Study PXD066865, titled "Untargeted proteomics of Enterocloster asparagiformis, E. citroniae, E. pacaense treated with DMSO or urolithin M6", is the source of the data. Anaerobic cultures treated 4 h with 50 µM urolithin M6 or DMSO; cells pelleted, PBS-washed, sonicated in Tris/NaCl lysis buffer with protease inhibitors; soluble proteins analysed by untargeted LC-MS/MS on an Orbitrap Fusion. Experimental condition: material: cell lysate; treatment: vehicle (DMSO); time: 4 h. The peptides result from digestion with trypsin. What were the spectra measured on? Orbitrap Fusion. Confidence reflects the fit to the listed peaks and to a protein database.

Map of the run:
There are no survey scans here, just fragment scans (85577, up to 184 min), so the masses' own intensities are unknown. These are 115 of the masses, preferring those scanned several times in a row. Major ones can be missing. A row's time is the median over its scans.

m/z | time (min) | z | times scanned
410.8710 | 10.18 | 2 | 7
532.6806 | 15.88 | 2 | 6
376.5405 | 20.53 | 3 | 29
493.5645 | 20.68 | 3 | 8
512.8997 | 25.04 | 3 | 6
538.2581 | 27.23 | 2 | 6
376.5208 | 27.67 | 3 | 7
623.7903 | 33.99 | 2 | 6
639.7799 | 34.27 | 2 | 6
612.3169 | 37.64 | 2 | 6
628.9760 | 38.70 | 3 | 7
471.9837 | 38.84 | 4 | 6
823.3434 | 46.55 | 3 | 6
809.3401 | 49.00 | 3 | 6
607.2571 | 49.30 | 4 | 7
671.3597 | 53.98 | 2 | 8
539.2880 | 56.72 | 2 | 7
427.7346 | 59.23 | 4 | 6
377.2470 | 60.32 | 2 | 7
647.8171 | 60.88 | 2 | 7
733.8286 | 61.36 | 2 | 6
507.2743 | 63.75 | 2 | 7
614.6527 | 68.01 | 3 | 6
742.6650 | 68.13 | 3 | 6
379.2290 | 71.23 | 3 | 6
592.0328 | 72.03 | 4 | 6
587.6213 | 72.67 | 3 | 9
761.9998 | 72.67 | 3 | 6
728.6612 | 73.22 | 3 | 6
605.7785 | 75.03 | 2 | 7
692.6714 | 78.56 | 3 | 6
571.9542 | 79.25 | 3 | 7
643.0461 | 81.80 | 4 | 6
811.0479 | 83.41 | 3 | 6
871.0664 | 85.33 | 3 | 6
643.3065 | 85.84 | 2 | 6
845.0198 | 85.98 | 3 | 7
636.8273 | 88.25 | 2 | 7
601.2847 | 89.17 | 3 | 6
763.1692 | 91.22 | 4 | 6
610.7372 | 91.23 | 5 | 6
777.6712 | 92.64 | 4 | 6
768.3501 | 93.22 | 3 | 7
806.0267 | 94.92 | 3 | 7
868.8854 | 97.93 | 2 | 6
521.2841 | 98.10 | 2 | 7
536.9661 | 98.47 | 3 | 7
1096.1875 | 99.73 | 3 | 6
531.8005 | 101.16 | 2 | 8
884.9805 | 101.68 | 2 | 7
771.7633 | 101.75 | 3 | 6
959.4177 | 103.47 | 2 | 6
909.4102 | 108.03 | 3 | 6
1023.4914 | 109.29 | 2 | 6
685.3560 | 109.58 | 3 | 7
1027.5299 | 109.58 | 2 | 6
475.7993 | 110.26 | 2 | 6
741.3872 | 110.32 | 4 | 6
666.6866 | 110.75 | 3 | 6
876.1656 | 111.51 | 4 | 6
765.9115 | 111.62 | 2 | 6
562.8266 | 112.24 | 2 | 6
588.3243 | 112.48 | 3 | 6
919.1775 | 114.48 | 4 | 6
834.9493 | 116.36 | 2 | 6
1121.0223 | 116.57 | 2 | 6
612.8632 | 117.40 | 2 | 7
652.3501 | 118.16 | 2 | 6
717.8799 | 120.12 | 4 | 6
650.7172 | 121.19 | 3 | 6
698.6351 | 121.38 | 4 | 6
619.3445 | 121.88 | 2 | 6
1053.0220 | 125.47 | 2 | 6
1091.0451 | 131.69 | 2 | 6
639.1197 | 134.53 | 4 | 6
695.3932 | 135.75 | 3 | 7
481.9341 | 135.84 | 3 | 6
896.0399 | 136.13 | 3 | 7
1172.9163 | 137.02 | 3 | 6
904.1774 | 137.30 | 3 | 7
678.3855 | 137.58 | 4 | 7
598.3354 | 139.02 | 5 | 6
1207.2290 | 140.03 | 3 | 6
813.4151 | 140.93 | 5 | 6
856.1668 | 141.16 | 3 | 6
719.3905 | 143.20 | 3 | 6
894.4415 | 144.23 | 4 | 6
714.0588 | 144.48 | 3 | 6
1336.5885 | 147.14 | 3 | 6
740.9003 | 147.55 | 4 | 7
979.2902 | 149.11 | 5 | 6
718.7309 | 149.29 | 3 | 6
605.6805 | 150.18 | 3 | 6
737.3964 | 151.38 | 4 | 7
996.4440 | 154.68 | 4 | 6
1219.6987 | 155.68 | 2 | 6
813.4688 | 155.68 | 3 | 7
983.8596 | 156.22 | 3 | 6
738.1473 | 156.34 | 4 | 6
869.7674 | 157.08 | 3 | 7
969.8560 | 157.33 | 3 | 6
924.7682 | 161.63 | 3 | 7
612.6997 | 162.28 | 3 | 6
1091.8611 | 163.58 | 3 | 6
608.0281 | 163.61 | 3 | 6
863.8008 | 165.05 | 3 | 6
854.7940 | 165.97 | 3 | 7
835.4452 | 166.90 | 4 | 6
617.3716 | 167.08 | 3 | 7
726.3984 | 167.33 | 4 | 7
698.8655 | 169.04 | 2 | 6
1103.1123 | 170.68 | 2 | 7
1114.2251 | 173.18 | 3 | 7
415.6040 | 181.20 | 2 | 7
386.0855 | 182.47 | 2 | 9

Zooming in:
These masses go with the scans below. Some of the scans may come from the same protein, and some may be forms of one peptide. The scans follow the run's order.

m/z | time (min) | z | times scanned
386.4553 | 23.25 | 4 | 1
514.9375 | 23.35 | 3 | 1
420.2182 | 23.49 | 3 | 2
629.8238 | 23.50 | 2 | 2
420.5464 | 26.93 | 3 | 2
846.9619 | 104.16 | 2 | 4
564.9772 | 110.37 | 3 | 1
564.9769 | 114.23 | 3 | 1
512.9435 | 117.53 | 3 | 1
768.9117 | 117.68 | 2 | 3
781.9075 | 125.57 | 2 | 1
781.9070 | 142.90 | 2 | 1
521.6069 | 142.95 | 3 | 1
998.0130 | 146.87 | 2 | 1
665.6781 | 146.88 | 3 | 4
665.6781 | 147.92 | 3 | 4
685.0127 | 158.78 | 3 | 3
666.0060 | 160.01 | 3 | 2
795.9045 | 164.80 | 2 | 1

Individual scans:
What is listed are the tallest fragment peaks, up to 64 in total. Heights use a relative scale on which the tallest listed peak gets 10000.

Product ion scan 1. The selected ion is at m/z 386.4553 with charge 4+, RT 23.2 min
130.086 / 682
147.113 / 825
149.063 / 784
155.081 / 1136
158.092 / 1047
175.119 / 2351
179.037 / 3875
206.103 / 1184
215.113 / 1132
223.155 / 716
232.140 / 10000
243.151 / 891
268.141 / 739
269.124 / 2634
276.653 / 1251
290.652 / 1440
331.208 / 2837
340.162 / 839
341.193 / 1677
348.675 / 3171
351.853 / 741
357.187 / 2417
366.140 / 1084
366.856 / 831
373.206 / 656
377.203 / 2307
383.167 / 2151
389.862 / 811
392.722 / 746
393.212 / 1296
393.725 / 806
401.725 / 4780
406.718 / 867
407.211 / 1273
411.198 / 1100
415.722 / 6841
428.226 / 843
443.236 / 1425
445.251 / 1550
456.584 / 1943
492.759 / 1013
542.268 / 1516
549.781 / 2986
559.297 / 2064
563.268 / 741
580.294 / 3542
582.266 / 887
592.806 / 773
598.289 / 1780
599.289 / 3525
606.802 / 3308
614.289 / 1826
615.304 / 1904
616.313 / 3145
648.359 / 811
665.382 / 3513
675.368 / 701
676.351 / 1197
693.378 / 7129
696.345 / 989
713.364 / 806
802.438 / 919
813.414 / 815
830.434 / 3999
Peaks accounted for: y1 +R (175.119) | y2 +G (232.140) | y3 +V (331.208) | y4 +N (445.251) | y5 +N (559.297) | y6 +G (616.313) | y7 +P (713.364) | y7++ (357.187) | b4 (443.236) | b5 +H (580.294) | b5++ (290.652) | b6 +I (693.378) | b7 +H (830.434) | b7++ (415.722) | b9++ +PG (492.759) | b10++ +N (549.781) | b10+++ (366.856) | b11++ +N (606.802) | y1-NH3 (158.092) | y2-NH3 (215.113) | y4-NH3 (428.226) | y5-NH3 (542.268) | y6-NH3 (599.289) | y7-NH3 (696.345) | y7-NH3++ (348.675) | b2-NH3 (268.141) | b5-NH3 (563.268) | b6-H2O (675.368) | b6-NH3 (676.351) | b7-NH3 (813.414) | b7-H2O++ (406.718) | b7-NH3++ (407.211) | b11-NH3++ (598.289) | a6 (665.382) | a7 (802.438) | int(PG) (155.081) | int(PGN) (269.124) | int(PGNN) (383.167)
Best match: QRGTHIHPGNNVGR (0.99)

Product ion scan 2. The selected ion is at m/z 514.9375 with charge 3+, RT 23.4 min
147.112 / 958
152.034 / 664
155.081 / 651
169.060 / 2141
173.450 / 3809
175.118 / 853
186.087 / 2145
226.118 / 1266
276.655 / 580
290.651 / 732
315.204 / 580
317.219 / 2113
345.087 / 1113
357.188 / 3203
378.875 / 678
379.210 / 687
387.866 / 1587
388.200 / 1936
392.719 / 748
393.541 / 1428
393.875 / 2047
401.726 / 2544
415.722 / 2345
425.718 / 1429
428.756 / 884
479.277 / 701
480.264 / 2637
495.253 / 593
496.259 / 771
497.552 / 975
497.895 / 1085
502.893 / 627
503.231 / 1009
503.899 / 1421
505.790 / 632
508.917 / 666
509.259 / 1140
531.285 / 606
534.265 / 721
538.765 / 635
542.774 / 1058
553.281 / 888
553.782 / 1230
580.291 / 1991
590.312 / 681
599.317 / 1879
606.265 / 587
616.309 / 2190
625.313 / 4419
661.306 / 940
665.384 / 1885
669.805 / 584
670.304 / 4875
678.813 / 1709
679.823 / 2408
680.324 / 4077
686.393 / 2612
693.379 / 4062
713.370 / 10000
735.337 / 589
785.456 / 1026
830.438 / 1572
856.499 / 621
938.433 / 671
The same neutral mass as scan 1, in a different charge state and at about the same time. The peaks in common include scan 1's b5, b5++, b6, b7, b7++, y1, y7 and y7++.
Peaks accounted for: y1 +R (175.118) | y7 (713.370) | y7++ (357.188) | y8++ +H (425.718) | b5 (580.291) | b5++ (290.651) | b6 +I (693.379) | b7 +H (830.438) | b7++ (415.722) | a6 (665.384) | precursor-NH3+++ (509.259)
Best match: QRGTHIHPGNNVGR (0.90)

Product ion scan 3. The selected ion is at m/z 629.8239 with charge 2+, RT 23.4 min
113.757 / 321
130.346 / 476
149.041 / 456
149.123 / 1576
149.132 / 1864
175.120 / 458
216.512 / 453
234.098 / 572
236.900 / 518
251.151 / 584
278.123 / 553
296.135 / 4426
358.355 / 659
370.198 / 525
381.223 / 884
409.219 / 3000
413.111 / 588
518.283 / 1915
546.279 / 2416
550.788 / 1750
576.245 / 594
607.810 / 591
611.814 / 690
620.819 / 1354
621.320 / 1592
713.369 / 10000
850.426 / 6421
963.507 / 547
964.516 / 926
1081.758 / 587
Against scan 2, this peptide measures about 284.16 Da lighter. Recurring here: scan 2's y1 and y7. Shifted by that mass: that scan's b5 to 296.135 (b3 here), b6 to 409.219 (b4 here), b7 to 546.279 (b5 here).
Peaks accounted for: y1 +R (175.120) | y7 (713.369) | y8 +H (850.426) | y9 +I (963.507) | y10++ +H (550.788) | b3 +GTH (296.135) | b4 +I (409.219) | b5 +H (546.279) | b3-H2O (278.123) | a4 (381.223) | a5 (518.283) | precursor-H2O++ (620.819) | int(HI) (251.151) | precursor-H2O++ isotope (621.320)
Best match: GTHIHPGNNVGR (0.90)

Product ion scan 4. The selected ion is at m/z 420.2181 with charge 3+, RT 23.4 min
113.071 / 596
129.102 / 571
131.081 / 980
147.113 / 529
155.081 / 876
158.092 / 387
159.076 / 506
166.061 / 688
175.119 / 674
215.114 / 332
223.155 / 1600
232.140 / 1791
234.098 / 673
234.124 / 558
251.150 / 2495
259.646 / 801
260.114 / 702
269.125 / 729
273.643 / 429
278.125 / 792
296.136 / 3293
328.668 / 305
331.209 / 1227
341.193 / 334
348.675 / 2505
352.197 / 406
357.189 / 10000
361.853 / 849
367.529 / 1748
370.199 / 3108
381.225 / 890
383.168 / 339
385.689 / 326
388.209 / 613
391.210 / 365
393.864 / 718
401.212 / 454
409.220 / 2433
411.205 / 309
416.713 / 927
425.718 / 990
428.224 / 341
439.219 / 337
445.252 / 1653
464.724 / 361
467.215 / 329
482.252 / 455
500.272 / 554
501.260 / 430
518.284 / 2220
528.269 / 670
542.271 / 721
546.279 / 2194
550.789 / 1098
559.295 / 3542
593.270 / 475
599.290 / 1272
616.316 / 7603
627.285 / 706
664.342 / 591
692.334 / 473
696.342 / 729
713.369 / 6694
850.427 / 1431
Same neutral mass as scan 3, at another charge and at about the same time. Recurring here: that scan's b3, b4, b5, y1, y7, y8 and y10++.
Peaks accounted for: y1 +R (175.119) | y2 +G (232.140) | y3 +V (331.209) | y4 +N (445.252) | y5 +N (559.295) | y6 +G (616.316) | y7 +P (713.369) | y7++ (357.189) | y8 +H (850.427) | y8++ (425.718) | y10++ +HI (550.789) | y10+++ (367.529) | y11+++ +T (401.212) | b2 +GT (159.076) | b3 +H (296.136) | b4 +I (409.220) | b5 +H (546.279) | b5++ (273.643) | b9++ (464.724) | y1-NH3 (158.092) | y2-NH3 (215.114) | y4-NH3 (428.224) | y5-NH3 (542.271) | y6-NH3 (599.290) | y7-NH3 (696.342) | y7-NH3++ (348.675) | b3-H2O (278.125) | b4-H2O (391.210) | b5-H2O (528.269) | a2 (131.081) | a4 (381.225) | a5 (518.284) | int(PG) (155.081) | int(HI-CO) (223.155) | int(HI) (251.150) | int(PGN) (269.125) | int(THI) (352.197) | int(PGNN) (383.168) | int(HIH) (388.209)
Best match: GTHIHPGNNVGR (0.99)

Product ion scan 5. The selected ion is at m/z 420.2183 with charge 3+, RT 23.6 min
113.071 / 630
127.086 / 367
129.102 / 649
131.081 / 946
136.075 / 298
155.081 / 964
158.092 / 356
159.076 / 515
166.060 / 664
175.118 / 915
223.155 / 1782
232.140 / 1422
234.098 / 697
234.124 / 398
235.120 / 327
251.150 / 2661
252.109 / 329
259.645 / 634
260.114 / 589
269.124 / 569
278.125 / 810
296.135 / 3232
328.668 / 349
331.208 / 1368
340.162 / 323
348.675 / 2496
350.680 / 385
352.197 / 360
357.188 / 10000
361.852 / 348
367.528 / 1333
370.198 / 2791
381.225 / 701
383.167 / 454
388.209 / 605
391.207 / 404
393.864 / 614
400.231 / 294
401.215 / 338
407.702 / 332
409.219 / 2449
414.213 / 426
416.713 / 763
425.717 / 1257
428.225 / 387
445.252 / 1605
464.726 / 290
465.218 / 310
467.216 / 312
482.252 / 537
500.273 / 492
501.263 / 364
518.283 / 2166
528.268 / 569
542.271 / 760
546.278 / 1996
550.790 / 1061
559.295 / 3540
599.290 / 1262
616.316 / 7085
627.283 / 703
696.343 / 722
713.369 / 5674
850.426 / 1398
Same neutral mass as scan 3, at another charge and at about the same time. Shared peaks include that scan's b3, b4, b5, y1, y7, y8 and y10++.
Peaks accounted for: y1 +R (175.118) | y2 +G (232.140) | y3 +V (331.208) | y4 +N (445.252) | y5 +N (559.295) | y6 +G (616.316) | y7 +P (713.369) | y7++ (357.188) | y8 +H (850.426) | y8++ (425.717) | y10++ +HI (550.790) | y10+++ (367.528) | b2 +GT (159.076) | b3 +H (296.135) | b4 +I (409.219) | b5 +H (546.278) | b7++ +PG (350.680) | b8++ +N (407.702) | b9++ +N (464.726) | y1-NH3 (158.092) | y4-NH3 (428.225) | y5-NH3 (542.271) | y6-NH3 (599.290) | y7-NH3 (696.343) | y7-NH3++ (348.675) | b3-H2O (278.125) | b4-H2O (391.207) | b5-H2O (528.268) | a2 (131.081) | a4 (381.225) | a5 (518.283) | precursor-H2O+++ (414.213) | int(PG-CO) (127.086) | int(PG) (155.081) | int(HI-CO) (223.155) | int(HP) (235.120) | int(HI) (251.150) | int(PGN) (269.124) | int(THI) (352.197) | int(PGNN) (383.167) | int(HIH) (388.209)
Best match: GTHIHPGNNVGR (0.99)

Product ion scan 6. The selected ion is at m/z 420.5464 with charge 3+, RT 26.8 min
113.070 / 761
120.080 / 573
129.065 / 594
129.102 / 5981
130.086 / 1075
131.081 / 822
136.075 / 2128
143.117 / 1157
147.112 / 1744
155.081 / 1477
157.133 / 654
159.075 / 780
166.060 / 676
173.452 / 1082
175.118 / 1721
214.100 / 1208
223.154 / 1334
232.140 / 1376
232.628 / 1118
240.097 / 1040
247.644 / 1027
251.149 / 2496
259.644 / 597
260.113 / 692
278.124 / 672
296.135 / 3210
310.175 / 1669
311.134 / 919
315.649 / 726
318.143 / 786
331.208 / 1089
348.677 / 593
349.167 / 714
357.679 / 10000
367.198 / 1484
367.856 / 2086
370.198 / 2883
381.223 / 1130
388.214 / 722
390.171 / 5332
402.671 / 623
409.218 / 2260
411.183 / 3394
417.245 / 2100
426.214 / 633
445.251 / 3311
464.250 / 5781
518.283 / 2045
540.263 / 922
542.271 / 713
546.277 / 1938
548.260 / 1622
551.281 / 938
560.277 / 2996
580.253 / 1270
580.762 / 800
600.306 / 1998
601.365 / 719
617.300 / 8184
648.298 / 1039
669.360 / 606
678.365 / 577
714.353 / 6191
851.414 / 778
Compared with scan 3, this peptide measures about 0.98 Da heavier. The peaks in common include that scan's b3, b4, b5 and y1. Moved by the same mass, divided by the ion's charge: that scan's y7 to 714.353, y8 to 851.414, y10++ to 551.281.
Peaks accounted for: y1 +R (175.118) | y2 +G (232.140) | y3 +V (331.208) | y4 +N (445.251) | y5 +N(deam) (560.277) | y6 +G (617.300) | y7 +P (714.353) | y7++ (357.679) | y8 +H (851.414) | y10++ +HI (551.281) | y10+++ (367.856) | b2 +GT (159.075) | b3 +H (296.135) | b4 +I (409.218) | b5 +H (546.277) | y7-NH3++ (349.167) | b3-H2O (278.124) | a2 (131.081) | a4 (381.223) | a5 (518.283) | int(PG) (155.081) | int(HI-CO) (223.154) | int(HI) (251.149)
Best match: GTHIHPGN(deam)NVGR (0.95)

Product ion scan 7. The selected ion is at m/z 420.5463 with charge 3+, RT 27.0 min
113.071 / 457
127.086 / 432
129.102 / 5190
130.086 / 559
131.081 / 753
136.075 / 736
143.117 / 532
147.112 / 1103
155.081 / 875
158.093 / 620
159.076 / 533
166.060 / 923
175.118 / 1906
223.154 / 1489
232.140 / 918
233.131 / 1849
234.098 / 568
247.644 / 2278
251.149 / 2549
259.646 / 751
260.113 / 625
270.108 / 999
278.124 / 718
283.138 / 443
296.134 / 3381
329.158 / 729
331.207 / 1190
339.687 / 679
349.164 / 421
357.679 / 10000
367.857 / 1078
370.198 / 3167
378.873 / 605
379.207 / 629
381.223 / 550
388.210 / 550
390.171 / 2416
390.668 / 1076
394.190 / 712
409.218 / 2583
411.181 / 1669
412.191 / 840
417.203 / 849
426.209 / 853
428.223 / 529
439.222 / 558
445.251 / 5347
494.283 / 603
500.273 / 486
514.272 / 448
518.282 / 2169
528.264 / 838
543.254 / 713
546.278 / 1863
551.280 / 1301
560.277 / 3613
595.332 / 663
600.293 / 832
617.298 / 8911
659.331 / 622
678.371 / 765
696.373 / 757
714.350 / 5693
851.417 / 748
The same precursor as scan 6 and at about the same time. The peaks in common include that scan's y4, y5, y6, y7, y7++, y8, y10++ and y10+++.
Peaks accounted for: y1 +R (175.118) | y2 +G (232.140) | y3 +V (331.207) | y4 +N (445.251) | y5 +N(deam) (560.277) | y6 +G (617.298) | y7 +P (714.350) | y7++ (357.679) | y8 +H (851.417) | y8++ (426.209) | y10++ +HI (551.280) | y10+++ (367.857) | b2 +GT (159.076) | b3 +H (296.134) | b4 +I (409.218) | b5 +H (546.278) | b11++ (543.254) | y1-NH3 (158.093) | y4-NH3 (428.223) | y7-NH3++ (349.164) | b3-H2O (278.124) | b5-H2O (528.264) | a2 (131.081) | a4 (381.223) | a5 (518.282) | int(PG-CO) (127.086) | int(PG) (155.081) | int(HI-CO) (223.154) | int(HI) (251.149) | int(PGN(deam)) (270.108) | int(HIH) (388.210)
Best match: GTHIHPGN(deam)NVGR (0.98)

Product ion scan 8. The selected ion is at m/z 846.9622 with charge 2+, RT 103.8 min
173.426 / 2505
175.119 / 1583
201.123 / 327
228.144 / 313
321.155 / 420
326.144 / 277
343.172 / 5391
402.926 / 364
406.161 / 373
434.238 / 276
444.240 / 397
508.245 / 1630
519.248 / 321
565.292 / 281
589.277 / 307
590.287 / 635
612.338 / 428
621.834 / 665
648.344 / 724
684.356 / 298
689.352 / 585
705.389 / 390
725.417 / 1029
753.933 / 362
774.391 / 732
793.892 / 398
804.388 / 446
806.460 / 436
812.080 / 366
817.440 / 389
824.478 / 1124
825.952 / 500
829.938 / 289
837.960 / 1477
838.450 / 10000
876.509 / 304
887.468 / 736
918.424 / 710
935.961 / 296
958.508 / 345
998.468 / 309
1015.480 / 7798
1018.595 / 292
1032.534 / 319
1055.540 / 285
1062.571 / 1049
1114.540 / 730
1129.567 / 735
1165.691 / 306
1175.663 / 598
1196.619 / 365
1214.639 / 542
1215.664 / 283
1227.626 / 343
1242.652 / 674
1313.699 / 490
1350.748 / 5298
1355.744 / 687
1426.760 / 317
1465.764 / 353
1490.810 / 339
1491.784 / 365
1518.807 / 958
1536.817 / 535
Peaks accounted for: y1 +R (175.119) | y7 (806.460) | y9 +VL (1018.595) | y10 +F (1165.691) | y12 +GQ (1350.748) | y13 +D (1465.764) | y14 +A (1536.817) | b2 +RA (228.144) | b3 +D (343.172) | b7 (774.391) | b8 +L (887.468) | b8++ (444.240) | b9 +A (958.508) | b11 +GN (1129.567) | b11++ (565.292) | b12 +I (1242.652) | b12++ (621.834) | b13 +L (1355.744) | b14 +Y (1518.807) | y2-NH3 (321.155) | y3-NH3 (434.238) | b3-NH3 (326.144) | a14 (1490.810) | precursor-H2O++ (837.960) | precursor-NH3++ (838.450)
Best match: RADGQFVLAGNILYR (0.99)
Likely also present: TTDLSALPDKATVLVPNDVTNEAR, 3+, precursor 847.44. Ions: y5 (590.287) | y6 (689.352) | y7 (804.388) | y8 (918.424) | y9 (1015.480) | y10 (1114.540) | y11 (1227.626) | b13 (1313.699)

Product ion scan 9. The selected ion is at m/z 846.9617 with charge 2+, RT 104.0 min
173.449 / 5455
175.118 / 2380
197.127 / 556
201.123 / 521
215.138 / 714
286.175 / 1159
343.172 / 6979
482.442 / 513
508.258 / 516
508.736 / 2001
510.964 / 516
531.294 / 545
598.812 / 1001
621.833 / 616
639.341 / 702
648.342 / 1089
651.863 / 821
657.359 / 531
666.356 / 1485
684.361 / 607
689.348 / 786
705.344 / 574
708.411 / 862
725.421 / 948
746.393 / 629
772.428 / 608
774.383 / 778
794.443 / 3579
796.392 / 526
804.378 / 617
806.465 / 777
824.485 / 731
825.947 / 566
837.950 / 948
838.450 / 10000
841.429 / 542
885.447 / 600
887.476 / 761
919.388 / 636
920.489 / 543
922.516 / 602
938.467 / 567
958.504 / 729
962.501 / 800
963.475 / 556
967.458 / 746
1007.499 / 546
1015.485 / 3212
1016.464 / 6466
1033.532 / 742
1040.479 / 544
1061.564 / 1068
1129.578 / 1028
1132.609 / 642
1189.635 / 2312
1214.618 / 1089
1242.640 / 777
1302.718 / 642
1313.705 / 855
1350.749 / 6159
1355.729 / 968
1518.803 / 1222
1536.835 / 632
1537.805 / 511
The same precursor as scan 8 and at about the same time. Shared peaks include scan 8's b12, b12++, b13, b14, y1, y7, y12 and y14.
Peaks accounted for: y1 +R (175.118) | y7 (806.465) | y12 (1350.749) | y14 +AD (1536.835) | b3 +RAD (343.172) | b7 (774.383) | b8 +L (887.476) | b9 +A (958.504) | b11 +GN (1129.578) | b12 +I (1242.640) | b12++ (621.833) | b13 +L (1355.729) | b14 +Y (1518.803) | a7 (746.393) | precursor-H2O++ (837.950) | precursor-NH3++ (838.450)
Best match: RADGQFVLAGNILYR (0.99)

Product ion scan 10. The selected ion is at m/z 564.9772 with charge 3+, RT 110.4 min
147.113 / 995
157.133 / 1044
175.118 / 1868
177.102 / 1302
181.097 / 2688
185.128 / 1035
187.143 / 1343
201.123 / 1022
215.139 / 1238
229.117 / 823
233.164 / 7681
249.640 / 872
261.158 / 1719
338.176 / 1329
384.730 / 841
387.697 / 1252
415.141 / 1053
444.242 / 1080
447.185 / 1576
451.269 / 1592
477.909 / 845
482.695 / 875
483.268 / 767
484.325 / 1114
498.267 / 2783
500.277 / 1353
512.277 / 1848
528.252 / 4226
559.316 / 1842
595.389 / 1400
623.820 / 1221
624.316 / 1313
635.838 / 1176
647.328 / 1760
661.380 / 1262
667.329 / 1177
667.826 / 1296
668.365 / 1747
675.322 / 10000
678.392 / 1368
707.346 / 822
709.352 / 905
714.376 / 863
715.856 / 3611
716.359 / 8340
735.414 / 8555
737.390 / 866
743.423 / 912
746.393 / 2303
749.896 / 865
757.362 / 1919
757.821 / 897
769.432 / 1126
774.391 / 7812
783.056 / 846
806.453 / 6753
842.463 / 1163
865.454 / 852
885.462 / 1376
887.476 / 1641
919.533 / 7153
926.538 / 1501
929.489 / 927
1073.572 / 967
Same neutral mass as scan 8, at another charge, but 7 min later. The peaks in common include that scan's b7, b8, b8++, y1 and y7.
Peaks accounted for: y1 +R (175.118) | y2 +Y (338.176) | y3 +L (451.269) | y5 +NI (678.392) | y6 +G (735.414) | y7 +A (806.453) | y8 +L (919.533) | b5 (528.252) | b6 +F (675.322) | b7 +V (774.391) | b7++ (387.697) | b8 +L (887.476) | b8++ (444.242) | b7-NH3 (757.362) | a6 (647.328) | a7 (746.393) | int(LA-CO) (157.133) | int(LA) (185.128)
Best match: RADGQFVLAGNILYR (0.99)

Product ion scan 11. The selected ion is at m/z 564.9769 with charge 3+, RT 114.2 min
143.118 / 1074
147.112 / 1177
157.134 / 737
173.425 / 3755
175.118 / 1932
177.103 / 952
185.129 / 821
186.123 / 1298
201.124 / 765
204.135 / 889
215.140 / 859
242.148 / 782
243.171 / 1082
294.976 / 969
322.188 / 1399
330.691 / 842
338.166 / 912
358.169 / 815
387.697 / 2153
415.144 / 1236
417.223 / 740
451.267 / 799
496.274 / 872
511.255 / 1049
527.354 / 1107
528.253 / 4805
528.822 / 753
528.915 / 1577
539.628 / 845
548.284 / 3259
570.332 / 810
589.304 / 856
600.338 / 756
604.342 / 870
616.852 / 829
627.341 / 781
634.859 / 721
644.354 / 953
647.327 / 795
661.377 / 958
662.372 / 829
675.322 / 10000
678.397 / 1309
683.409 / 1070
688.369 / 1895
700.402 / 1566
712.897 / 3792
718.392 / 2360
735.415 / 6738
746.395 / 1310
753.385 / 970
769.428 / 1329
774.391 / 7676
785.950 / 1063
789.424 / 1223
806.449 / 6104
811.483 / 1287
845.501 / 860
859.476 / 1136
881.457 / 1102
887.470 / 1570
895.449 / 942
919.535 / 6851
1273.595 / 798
Same neutral mass as scan 9, at another charge, but 10 min later. Shared peaks include that scan's b7, b8, y1 and y7.
Peaks accounted for: y1 +R (175.118) | y3 +LY (451.267) | y5 +NI (678.397) | y6 +G (735.415) | y7 +A (806.449) | y8 +L (919.535) | b5 (528.253) | b6 +F (675.322) | b6++ (338.166) | b7 +V (774.391) | b7++ (387.697) | b8 +L (887.470) | y5-NH3 (661.377) | y6-NH3 (718.392) | y7-NH3 (789.424) | a6 (647.327) | a7 (746.395) | a8 (859.476) | int(LA-CO) (157.134) | int(LA) (185.129) | int(LAG) (242.148)
Best match: RADGQFVLAGNILYR (0.99)

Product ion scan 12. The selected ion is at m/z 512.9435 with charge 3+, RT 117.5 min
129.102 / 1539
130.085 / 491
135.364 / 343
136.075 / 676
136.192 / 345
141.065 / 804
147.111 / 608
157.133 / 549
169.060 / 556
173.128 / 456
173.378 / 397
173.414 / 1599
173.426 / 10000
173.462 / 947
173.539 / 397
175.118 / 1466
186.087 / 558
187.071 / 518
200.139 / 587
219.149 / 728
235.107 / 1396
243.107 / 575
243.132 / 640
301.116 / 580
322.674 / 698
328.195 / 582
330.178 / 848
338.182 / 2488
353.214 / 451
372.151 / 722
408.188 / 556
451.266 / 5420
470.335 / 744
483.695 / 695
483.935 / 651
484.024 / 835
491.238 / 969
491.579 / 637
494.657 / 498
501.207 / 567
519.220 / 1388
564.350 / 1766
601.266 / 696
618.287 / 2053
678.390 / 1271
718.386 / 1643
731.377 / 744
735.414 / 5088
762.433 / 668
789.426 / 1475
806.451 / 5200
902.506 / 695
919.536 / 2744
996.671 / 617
Compared with scan 9, this peptide measures about 156.10 Da lighter. Shared peaks include scan 9's y1 and y7. Shifted by that mass: that scan's b3 to 187.071 (b2 here), b7 to 618.287 (b6 here), b8 to 731.377 (b7 here).
Peaks accounted for: y1 +R (175.118) | y2 +Y (338.182) | y3 +L (451.266) | y4 +I (564.350) | y5 +N (678.390) | y6 +G (735.414) | y7 +A (806.451) | y8 +L (919.536) | b2 +AD (187.071) | b4 +GQ (372.151) | b5 +F (519.220) | b6 +V (618.287) | b7 +L (731.377) | y6-NH3 (718.386) | y7-NH3 (789.426) | y8-NH3 (902.506) | b2-H2O (169.060) | b5-H2O (501.207) | b6-NH3 (601.266) | int(GQ) (186.087) | int(AGN) (243.107) | int(DGQ) (301.116) | immonium Y (136.075)
Best match: ADGQFVLAGNILYR (0.99)

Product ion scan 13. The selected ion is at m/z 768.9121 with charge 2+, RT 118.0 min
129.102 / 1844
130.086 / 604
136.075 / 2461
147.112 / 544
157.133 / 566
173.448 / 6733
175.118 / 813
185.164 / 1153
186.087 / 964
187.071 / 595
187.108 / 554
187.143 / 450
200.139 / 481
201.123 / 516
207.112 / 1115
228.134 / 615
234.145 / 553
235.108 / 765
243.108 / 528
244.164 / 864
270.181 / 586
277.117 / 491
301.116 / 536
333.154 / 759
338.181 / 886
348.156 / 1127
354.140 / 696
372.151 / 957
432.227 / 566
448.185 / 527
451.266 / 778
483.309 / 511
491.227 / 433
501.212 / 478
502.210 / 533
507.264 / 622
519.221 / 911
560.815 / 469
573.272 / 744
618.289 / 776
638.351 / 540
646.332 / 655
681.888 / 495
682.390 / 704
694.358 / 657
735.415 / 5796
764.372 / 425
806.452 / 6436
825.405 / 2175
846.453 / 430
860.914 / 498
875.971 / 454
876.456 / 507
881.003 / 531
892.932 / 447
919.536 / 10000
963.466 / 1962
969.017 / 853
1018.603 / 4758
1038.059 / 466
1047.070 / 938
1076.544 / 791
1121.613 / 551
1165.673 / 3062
The same neutral mass as scan 12, at another charge and at about the same time. Recurring here: that scan's b5, b6, y1, y2, y3, y6, y7 and y8.
Peaks accounted for: y1 +R (175.118) | y2 +Y (338.181) | y3 +L (451.266) | y6 +GNI (735.415) | y7 +A (806.452) | y8 +L (919.536) | y9 +V (1018.603) | y10 +F (1165.673) | b2 +AD (187.071) | b4 +GQ (372.151) | b5 +F (519.221) | b6 +V (618.289) | b4-H2O (354.140) | b5-H2O (501.212) | a5 (491.227) | int(GQ) (186.087) | int(NI-CO) (200.139) | int(NI) (228.134) | int(AGN) (243.108) | int(DGQ) (301.116) | int(GQF) (333.154) | int(GQFV) (432.227) | int(DGQF) (448.185) | immonium Y (136.075)
Best match: ADGQFVLAGNILYR (0.99)

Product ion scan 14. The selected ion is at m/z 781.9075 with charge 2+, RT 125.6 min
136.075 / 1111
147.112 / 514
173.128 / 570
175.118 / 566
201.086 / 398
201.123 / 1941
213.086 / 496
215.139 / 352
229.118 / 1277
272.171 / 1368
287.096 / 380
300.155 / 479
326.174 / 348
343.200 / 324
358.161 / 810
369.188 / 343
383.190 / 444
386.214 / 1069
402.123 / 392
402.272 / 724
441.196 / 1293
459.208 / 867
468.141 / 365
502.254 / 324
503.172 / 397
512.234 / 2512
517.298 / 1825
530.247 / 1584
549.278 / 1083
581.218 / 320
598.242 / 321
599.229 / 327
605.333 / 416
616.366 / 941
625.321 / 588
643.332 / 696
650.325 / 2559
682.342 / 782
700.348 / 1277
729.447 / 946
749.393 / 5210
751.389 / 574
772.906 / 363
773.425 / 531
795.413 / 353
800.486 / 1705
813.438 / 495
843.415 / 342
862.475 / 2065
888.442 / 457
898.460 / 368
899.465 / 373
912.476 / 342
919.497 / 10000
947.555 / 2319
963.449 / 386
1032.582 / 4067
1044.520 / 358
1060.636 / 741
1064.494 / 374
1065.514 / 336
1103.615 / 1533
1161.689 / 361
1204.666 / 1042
Peaks accounted for: y1 +K (147.112) | y4 +GVV (402.272) | y5 +D (517.298) | y6 +V (616.366) | y7 +L (729.447) | y8 +A (800.486) | y9 +F (947.555) | y10 +L (1060.636) | y11 +T (1161.689) | b3 +GND (287.096) | b4 +D (402.123) | b5 +T (503.172) | b6-H2O (598.242) | b6-NH3 (599.229) | precursor-H2O++ (772.906)
Best match: GNDDTLFALVDGVVK (0.99)
Likely also present: DLETALGIVTYNPR, 2+, precursor 781.41. Ions: y1 (175.118) | b2 (229.118) | y2 (272.171) | b3 (358.161) | y3 (386.214) | b4 (459.208) | b5 (530.247) | y4 (549.278) | b6 (643.332) | y5 (650.325) | b7 (700.348) | y6 (749.393) | b8 (813.438) | y7 (862.475) | y8 (919.497) | y9 (1032.582) | y10 (1103.615) | y11 (1204.666)

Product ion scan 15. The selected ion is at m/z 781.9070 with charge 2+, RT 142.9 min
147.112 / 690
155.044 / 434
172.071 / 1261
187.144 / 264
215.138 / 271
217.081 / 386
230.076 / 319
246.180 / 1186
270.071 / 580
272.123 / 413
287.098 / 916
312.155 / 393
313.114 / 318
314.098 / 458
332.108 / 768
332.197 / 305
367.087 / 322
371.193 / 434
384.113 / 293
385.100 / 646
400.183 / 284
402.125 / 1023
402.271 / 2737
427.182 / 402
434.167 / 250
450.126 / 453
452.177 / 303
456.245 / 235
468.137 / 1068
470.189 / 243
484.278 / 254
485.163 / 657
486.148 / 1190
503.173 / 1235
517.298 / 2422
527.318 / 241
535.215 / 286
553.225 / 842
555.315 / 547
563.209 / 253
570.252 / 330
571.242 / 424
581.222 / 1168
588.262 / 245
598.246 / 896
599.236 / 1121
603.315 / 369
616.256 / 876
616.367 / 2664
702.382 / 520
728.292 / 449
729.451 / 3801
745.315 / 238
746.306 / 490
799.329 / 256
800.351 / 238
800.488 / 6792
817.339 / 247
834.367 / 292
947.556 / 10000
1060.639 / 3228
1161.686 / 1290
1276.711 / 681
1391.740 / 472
The same precursor as scan 14, but 17 min later. The peaks in common include that scan's y4, y5, y6, y7, y8, y9, y10 and y11.
Peaks accounted for: y1 +K (147.112) | y2 +V (246.180) | y4 +GV (402.271) | y5 +D (517.298) | y6 +V (616.367) | y7 +L (729.451) | y8 +A (800.488) | y9 +F (947.556) | y10 +L (1060.639) | y11 +T (1161.686) | y12 +D (1276.711) | y13 +D (1391.740) | b2 +GN (172.071) | b3 +D (287.098) | b4 +D (402.125) | b5 +T (503.173) | b6 +L (616.256) | b8 +FA (834.367) | b2-NH3 (155.044) | b3-NH3 (270.071) | b4-H2O (384.113) | b4-NH3 (385.100) | b5-H2O (485.163) | b5-NH3 (486.148) | b6-H2O (598.246) | b6-NH3 (599.236) | b7-H2O (745.315) | b8-NH3 (817.339) | a6 (588.262) | int(TL-CO) (187.144) | int(TL) (215.138) | int(DT) (217.081) | int(ND) (230.076) | int(VDG) (272.123) | int(DDT-H2O) (314.098) | int(DDT) (332.108) | int(LFA) (332.197) | int(VDGV) (371.193)
Best match: GNDDTLFALVDGVVK (0.99)

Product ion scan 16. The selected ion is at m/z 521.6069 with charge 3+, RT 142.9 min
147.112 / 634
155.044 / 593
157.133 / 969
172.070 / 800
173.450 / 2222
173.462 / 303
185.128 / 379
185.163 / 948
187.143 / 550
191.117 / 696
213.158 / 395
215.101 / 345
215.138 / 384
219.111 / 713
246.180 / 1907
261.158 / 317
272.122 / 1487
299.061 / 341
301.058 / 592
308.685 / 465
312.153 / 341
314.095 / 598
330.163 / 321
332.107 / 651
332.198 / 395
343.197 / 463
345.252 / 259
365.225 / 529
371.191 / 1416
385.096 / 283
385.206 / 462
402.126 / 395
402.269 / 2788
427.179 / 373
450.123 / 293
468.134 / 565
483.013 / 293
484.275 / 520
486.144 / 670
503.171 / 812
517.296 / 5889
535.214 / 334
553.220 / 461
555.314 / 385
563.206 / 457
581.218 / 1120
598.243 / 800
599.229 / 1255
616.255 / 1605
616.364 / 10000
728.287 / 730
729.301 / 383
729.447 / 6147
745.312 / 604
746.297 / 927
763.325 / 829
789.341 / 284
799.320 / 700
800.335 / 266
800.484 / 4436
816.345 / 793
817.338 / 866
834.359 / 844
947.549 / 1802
The same neutral mass as scan 15, at another charge and at about the same time. Recurring here: that scan's y1, y2, y4, y5, y6, y7, y8 and y9.
Peaks accounted for: y1 +K (147.112) | y2 +V (246.180) | y3 +V (345.252) | y4 +G (402.269) | y5 +D (517.296) | y6 +V (616.364) | y6++ (308.685) | y7 +L (729.447) | y7++ (365.225) | y8 +A (800.484) | y9 +F (947.549) | b2 +GN (172.070) | b4 +DD (402.126) | b5 +T (503.171) | b6 +L (616.255) | b7 +F (763.325) | b8 +A (834.359) | b2-NH3 (155.044) | b4-NH3 (385.096) | b5-NH3 (486.144) | b6-H2O (598.243) | b6-NH3 (599.229) | b7-H2O (745.312) | b7-NH3 (746.297) | b8-H2O (816.345) | b8-NH3 (817.338) | int(AL-CO) (157.133) | int(AL) (185.128) | int(LV-CO) (185.163) | int(TL-CO) (187.143) | int(FA-CO) (191.117) | int(LV) (213.158) | int(VD) (215.101) | int(TL) (215.138) | int(FA) (219.111) | int(LF) (261.158) | int(VDG) (272.122) | int(DTL-H2O) (312.153) | int(DDT-H2O) (314.095) | int(DTL) (330.163) | int(DDT) (332.107) | int(LFA) (332.198) | int(VDGV) (371.191) | int(LVDG) (385.206)
Best match: GNDDTLFALVDGVVK (0.99)

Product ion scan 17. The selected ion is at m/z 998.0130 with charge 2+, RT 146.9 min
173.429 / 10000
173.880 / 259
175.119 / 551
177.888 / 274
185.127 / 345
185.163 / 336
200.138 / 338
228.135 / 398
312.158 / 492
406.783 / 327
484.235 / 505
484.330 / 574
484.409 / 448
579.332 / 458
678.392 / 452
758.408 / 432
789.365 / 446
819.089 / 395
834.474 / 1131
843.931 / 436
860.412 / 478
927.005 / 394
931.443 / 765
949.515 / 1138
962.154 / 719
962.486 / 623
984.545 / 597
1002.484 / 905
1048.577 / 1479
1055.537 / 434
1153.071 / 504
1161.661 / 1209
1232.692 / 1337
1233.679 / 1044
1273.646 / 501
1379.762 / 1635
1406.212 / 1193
Compared with scan 14, this peptide measures about 432.21 Da heavier. Moved by the same mass: that scan's y1 to 579.332 (y4 here), y4 to 834.474 (y7 here), y5 to 949.515 (y8 here), y6 to 1048.577 (y9 here), y7 to 1161.661 (y10 here).
Peaks accounted for: y1 +R (175.119) | y4 +KFE (579.332) | y5 +V (678.392) | y7 +GV (834.474) | y8 +D (949.515) | y9 +V (1048.577) | y10 +L (1161.661) | y11 +A (1232.692) | y12 +F (1379.762)
Best match: GNDDTLFALVDGVVKFER (0.99)

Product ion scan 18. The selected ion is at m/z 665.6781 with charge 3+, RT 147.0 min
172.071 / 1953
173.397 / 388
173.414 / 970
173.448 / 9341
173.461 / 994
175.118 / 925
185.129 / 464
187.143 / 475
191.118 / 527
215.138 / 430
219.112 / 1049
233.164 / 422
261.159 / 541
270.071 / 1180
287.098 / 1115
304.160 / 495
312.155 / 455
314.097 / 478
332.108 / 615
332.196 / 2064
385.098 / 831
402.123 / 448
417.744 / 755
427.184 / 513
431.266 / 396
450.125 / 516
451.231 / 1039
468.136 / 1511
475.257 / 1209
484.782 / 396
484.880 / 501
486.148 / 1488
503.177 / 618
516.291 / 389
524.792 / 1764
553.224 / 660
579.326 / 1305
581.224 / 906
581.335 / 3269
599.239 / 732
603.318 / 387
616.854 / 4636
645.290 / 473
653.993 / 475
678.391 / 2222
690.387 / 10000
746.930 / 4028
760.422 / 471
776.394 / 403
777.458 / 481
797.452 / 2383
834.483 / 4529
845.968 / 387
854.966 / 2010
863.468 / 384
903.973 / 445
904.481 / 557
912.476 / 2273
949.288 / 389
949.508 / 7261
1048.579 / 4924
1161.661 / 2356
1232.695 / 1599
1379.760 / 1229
The same neutral mass as scan 17, at another charge and at about the same time. Shared peaks include scan 17's y4, y5, y7, y8, y9, y10, y11 and y12.
Peaks accounted for: y1 +R (175.118) | y2 +E (304.160) | y3 +F (451.231) | y4 +K (579.326) | y5 +V (678.391) | y6 +V (777.458) | y7 +G (834.483) | y7++ (417.744) | y8 +D (949.508) | y8++ (475.257) | y9 +V (1048.579) | y9++ (524.792) | y10 +L (1161.661) | y10++ (581.335) | y11 +A (1232.695) | y11++ (616.854) | y12 +F (1379.760) | y12++ (690.387) | y13++ +L (746.930) | y14++ +T (797.452) | y15++ +D (854.966) | y16++ +D (912.476) | b2 +GN (172.071) | b3 +D (287.098) | b4 +D (402.123) | b5 +T (503.177) | y15-H2O++ (845.968) | y16-NH3++ (903.973) | b3-NH3 (270.071) | b4-NH3 (385.098) | b5-NH3 (486.148) | int(AL) (185.129) | int(TL-CO) (187.143) | int(FA-CO) (191.118) | int(TL) (215.138) | int(FA) (219.112) | int(LF-CO) (233.164) | int(LF) (261.159) | int(DDT-H2O) (314.097) | int(DDT) (332.108) | int(LFA) (332.196) | int(FALV) (431.266) | y16-NH3++ isotope (904.481)
Best match: GNDDTLFALVDGVVKFER (0.99)

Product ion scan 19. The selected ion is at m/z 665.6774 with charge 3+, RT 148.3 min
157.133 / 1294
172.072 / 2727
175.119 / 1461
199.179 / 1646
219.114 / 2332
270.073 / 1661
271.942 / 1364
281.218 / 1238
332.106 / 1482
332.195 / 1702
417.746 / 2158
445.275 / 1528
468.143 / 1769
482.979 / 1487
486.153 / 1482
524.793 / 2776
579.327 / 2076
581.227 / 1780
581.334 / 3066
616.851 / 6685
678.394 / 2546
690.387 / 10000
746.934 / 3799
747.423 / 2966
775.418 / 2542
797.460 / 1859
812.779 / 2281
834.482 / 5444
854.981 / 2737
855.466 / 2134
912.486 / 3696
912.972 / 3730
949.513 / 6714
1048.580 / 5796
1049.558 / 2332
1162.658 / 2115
The same neutral mass as scan 17, in a different charge state. Shared peaks include that scan's y1, y4, y5, y7, y8 and y9.
Peaks accounted for: y1 +R (175.119) | y4 +KFE (579.327) | y5 +V (678.394) | y7 +GV (834.482) | y7++ (417.746) | y8 +D (949.513) | y9 +V (1048.580) | y9++ (524.793) | y10++ +L (581.334) | y11++ +A (616.851) | y12++ +F (690.387) | y13++ +L (746.934) | y14++ +T (797.460) | y15++ +D (854.981) | y16++ +D (912.486) | b2 +GN (172.072) | b3-NH3 (270.073) | b5-NH3 (486.153) | int(FA) (219.114) | int(LFA) (332.195)
Best match: GNDDTLFALVDGVVKFER (0.99)

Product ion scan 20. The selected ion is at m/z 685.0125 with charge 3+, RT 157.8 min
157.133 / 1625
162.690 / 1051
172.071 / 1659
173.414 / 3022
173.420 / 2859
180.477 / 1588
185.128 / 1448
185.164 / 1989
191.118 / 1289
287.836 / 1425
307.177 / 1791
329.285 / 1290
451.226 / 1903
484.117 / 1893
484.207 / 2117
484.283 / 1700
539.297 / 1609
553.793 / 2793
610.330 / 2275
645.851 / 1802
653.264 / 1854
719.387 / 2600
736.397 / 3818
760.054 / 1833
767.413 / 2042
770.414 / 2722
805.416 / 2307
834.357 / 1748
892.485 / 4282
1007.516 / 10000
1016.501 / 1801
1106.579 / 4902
Relative to scan 18, the neutral mass is about 58.00 Da heavier. The peaks in common include scan 18's b2 and y3. Shifted by that mass, divided by the ion's charge: scan 18's y5 to 736.397, y7 to 892.485, y8 to 1007.516, y9 to 1106.579, y9++ to 553.793.
Peaks accounted for: y3 +FER (451.226) | y5 +VK(cm) (736.397) | y7 +GV (892.485) | y8 +D (1007.516) | y9 +V (1106.579) | y9++ (553.793) | y10++ +L (610.330) | y11++ +A (645.851) | y12++ +F (719.387) | b2 +GN (172.071) | b8 (834.357) | y13-NH3++ (767.413) | int(AL-CO) (157.133) | int(AL) (185.128)
Best match: GNDDTLFALVDGVVK(cm)FER (0.75)

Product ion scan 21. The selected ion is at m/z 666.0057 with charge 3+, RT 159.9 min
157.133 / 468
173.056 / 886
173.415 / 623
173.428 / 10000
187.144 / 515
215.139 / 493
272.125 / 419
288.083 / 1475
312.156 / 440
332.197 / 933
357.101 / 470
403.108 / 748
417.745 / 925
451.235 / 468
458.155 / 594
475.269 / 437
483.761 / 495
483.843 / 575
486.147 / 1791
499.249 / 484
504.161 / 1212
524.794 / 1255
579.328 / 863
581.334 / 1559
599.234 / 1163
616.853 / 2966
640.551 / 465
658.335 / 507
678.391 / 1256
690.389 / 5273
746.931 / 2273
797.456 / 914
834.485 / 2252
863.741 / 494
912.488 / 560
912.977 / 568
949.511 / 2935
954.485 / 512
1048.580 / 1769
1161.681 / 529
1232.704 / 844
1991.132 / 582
Compared with scan 18, the neutral mass is about 0.98 Da heavier. The peaks in common include that scan's y9++, y10++, y11, y11++, y12++, y13++, y14++ and y16++. Shifted by that mass: scan 18's b2 to 173.056, b3 to 288.083, b4 to 403.108, b5 to 504.161.
Peaks accounted for: y3 +FER (451.235) | y4 +K (579.328) | y5 +V (678.391) | y7 +GV (834.485) | y7++ (417.745) | y8 +D (949.511) | y9 +V (1048.580) | y9++ (524.794) | y10++ +L (581.334) | y11 +A (1232.704) | y11++ (616.853) | y12++ +F (690.389) | y13++ +L (746.931) | y14++ +T (797.456) | y16++ +DD (912.488) | b2 +GN(deam) (173.056) | b3 +D (288.083) | b4 +D (403.108) | b5 +T (504.161) | b5-H2O (486.147) | b6-H2O (599.234) | int(TL-CO) (187.144) | int(TL) (215.139) | int(VDG) (272.125) | int(LFA) (332.197)
Best match: GN(deam)DDTLFALVDGVVKFER (0.95)

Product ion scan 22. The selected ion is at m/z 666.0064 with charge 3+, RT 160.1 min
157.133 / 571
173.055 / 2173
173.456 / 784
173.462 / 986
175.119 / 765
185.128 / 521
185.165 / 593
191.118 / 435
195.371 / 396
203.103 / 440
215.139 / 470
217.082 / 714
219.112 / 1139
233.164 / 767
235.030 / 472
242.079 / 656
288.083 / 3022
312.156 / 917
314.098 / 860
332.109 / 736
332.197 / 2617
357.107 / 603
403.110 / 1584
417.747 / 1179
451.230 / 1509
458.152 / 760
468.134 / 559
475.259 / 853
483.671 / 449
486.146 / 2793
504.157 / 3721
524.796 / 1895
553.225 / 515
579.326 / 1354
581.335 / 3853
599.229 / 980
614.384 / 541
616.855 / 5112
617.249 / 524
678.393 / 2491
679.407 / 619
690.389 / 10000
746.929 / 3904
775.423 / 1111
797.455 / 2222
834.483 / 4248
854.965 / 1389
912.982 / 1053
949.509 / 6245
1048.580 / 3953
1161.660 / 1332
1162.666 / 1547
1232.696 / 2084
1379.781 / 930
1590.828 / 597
The same precursor as scan 21 and at about the same time. Recurring here: that scan's y9, y9++, y10++, y11, y11++, y12++, y13++ and y14++.
Peaks accounted for: y1 +R (175.119) | y3 +FE (451.230) | y4 +K (579.326) | y5 +V (678.393) | y7 +GV (834.483) | y7++ (417.747) | y8 +D (949.509) | y8++ (475.259) | y9 +V (1048.580) | y9++ (524.796) | y10 +L (1161.660) | y10++ (581.335) | y11 +A (1232.696) | y11++ (616.855) | y12++ +F (690.389) | y13++ +L (746.929) | y14++ +T (797.455) | y15++ +D (854.965) | b2 +GN(deam) (173.055) | b3 +D (288.083) | b4 +D (403.110) | b5 +T (504.157) | b5-H2O (486.146) | b6-H2O (599.229) | int(AL-CO) (157.133) | int(AL) (185.128) | int(FA-CO) (191.118) | int(TL) (215.139) | int(DT) (217.082) | int(FA) (219.112) | int(DDT-H2O) (314.098) | int(DDT) (332.109) | int(LFA) (332.197) | y10 isotope (1162.666)
Best match: GN(deam)DDTLFALVDGVVKFER (0.95)

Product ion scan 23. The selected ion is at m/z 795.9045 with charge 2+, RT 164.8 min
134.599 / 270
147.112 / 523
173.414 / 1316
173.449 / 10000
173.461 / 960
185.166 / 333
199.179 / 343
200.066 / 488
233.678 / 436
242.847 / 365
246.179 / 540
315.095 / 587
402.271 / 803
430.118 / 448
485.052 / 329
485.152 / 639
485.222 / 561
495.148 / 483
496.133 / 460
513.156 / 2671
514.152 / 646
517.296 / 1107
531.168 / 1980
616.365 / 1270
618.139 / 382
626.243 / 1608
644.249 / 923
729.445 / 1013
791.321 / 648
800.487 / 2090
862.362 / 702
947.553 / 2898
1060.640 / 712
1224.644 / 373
Against scan 14, this peptide measures about 27.99 Da heavier. The peaks in common include that scan's y1, y4, y5, y6, y7, y8, y9 and y10. Moved by the same mass: that scan's b3 to 315.095, b4 to 430.118, b5 to 531.168.
Peaks accounted for: y1 +K (147.112) | y2 +V (246.179) | y4 +GV (402.271) | y5 +D (517.296) | y6 +V (616.365) | y7 +L (729.445) | y8 +A (800.487) | y9 +F (947.553) | y10 +L (1060.640) | b2 +(fo)-GN (200.066) | b3 +D (315.095) | b4 +D (430.118) | b5 +T (531.168) | b6 +L (644.249) | b7 +F (791.321) | b8 +A (862.362) | b5-H2O (513.156) | b6-H2O (626.243)
Best match: (fo)-GNDDTLFALVDGVVK (0.90)

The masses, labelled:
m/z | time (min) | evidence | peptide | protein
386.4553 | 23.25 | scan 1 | QRGTHIHPGNNVGR | a variant or close relative of rpmA
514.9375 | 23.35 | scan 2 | QRGTHIHPGNNVGR | a variant or close relative of rpmA
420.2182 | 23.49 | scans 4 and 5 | GTHIHPGNNVGR | a variant or close relative of rpmA
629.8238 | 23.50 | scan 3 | GTHIHPGNNVGR | a variant or close relative of rpmA
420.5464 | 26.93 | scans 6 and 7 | GTHIHPGN(deam)NVGR | a variant or close relative of rpmA
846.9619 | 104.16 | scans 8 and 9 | RADGQFVLAGNILYR | rpmA
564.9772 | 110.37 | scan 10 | RADGQFVLAGNILYR | rpmA
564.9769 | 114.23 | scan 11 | RADGQFVLAGNILYR | rpmA
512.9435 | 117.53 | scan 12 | ADGQFVLAGNILYR | rpmA
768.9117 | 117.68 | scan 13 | ADGQFVLAGNILYR | rpmA
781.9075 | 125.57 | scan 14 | GNDDTLFALVDGVVK | a variant or close relative of rpmA
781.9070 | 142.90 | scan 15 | GNDDTLFALVDGVVK | a variant or close relative of rpmA
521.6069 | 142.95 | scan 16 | GNDDTLFALVDGVVK | a variant or close relative of rpmA
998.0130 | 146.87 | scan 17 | GNDDTLFALVDGVVKFER | a variant or close relative of rpmA
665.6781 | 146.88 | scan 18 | GNDDTLFALVDGVVKFER | a variant or close relative of rpmA
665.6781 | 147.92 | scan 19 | GNDDTLFALVDGVVKFER | a variant or close relative of rpmA
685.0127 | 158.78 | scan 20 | GNDDTLFALVDGVVK(cm)FER (uncertain) | a variant or close relative of rpmA, if the peptide is right
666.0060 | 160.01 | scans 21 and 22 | GN(deam)DDTLFALVDGVVKFER | a variant or close relative of rpmA
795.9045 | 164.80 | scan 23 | (fo)-GNDDTLFALVDGVVK | a variant or close relative of rpmA

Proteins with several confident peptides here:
- Scans 1, 2, 3, 4, 5, 6, 7, 8, 9, 10, 11, 12, 13, 14, 15, 16, 17, 18, 19, 21, 22 and 23: 6 peptides of Large ribosomal subunit protein bL27 (rpmA, A0A3E2VHM0, Enterocloster citroniae) or of its close relatives. Scan 20 may belong here too.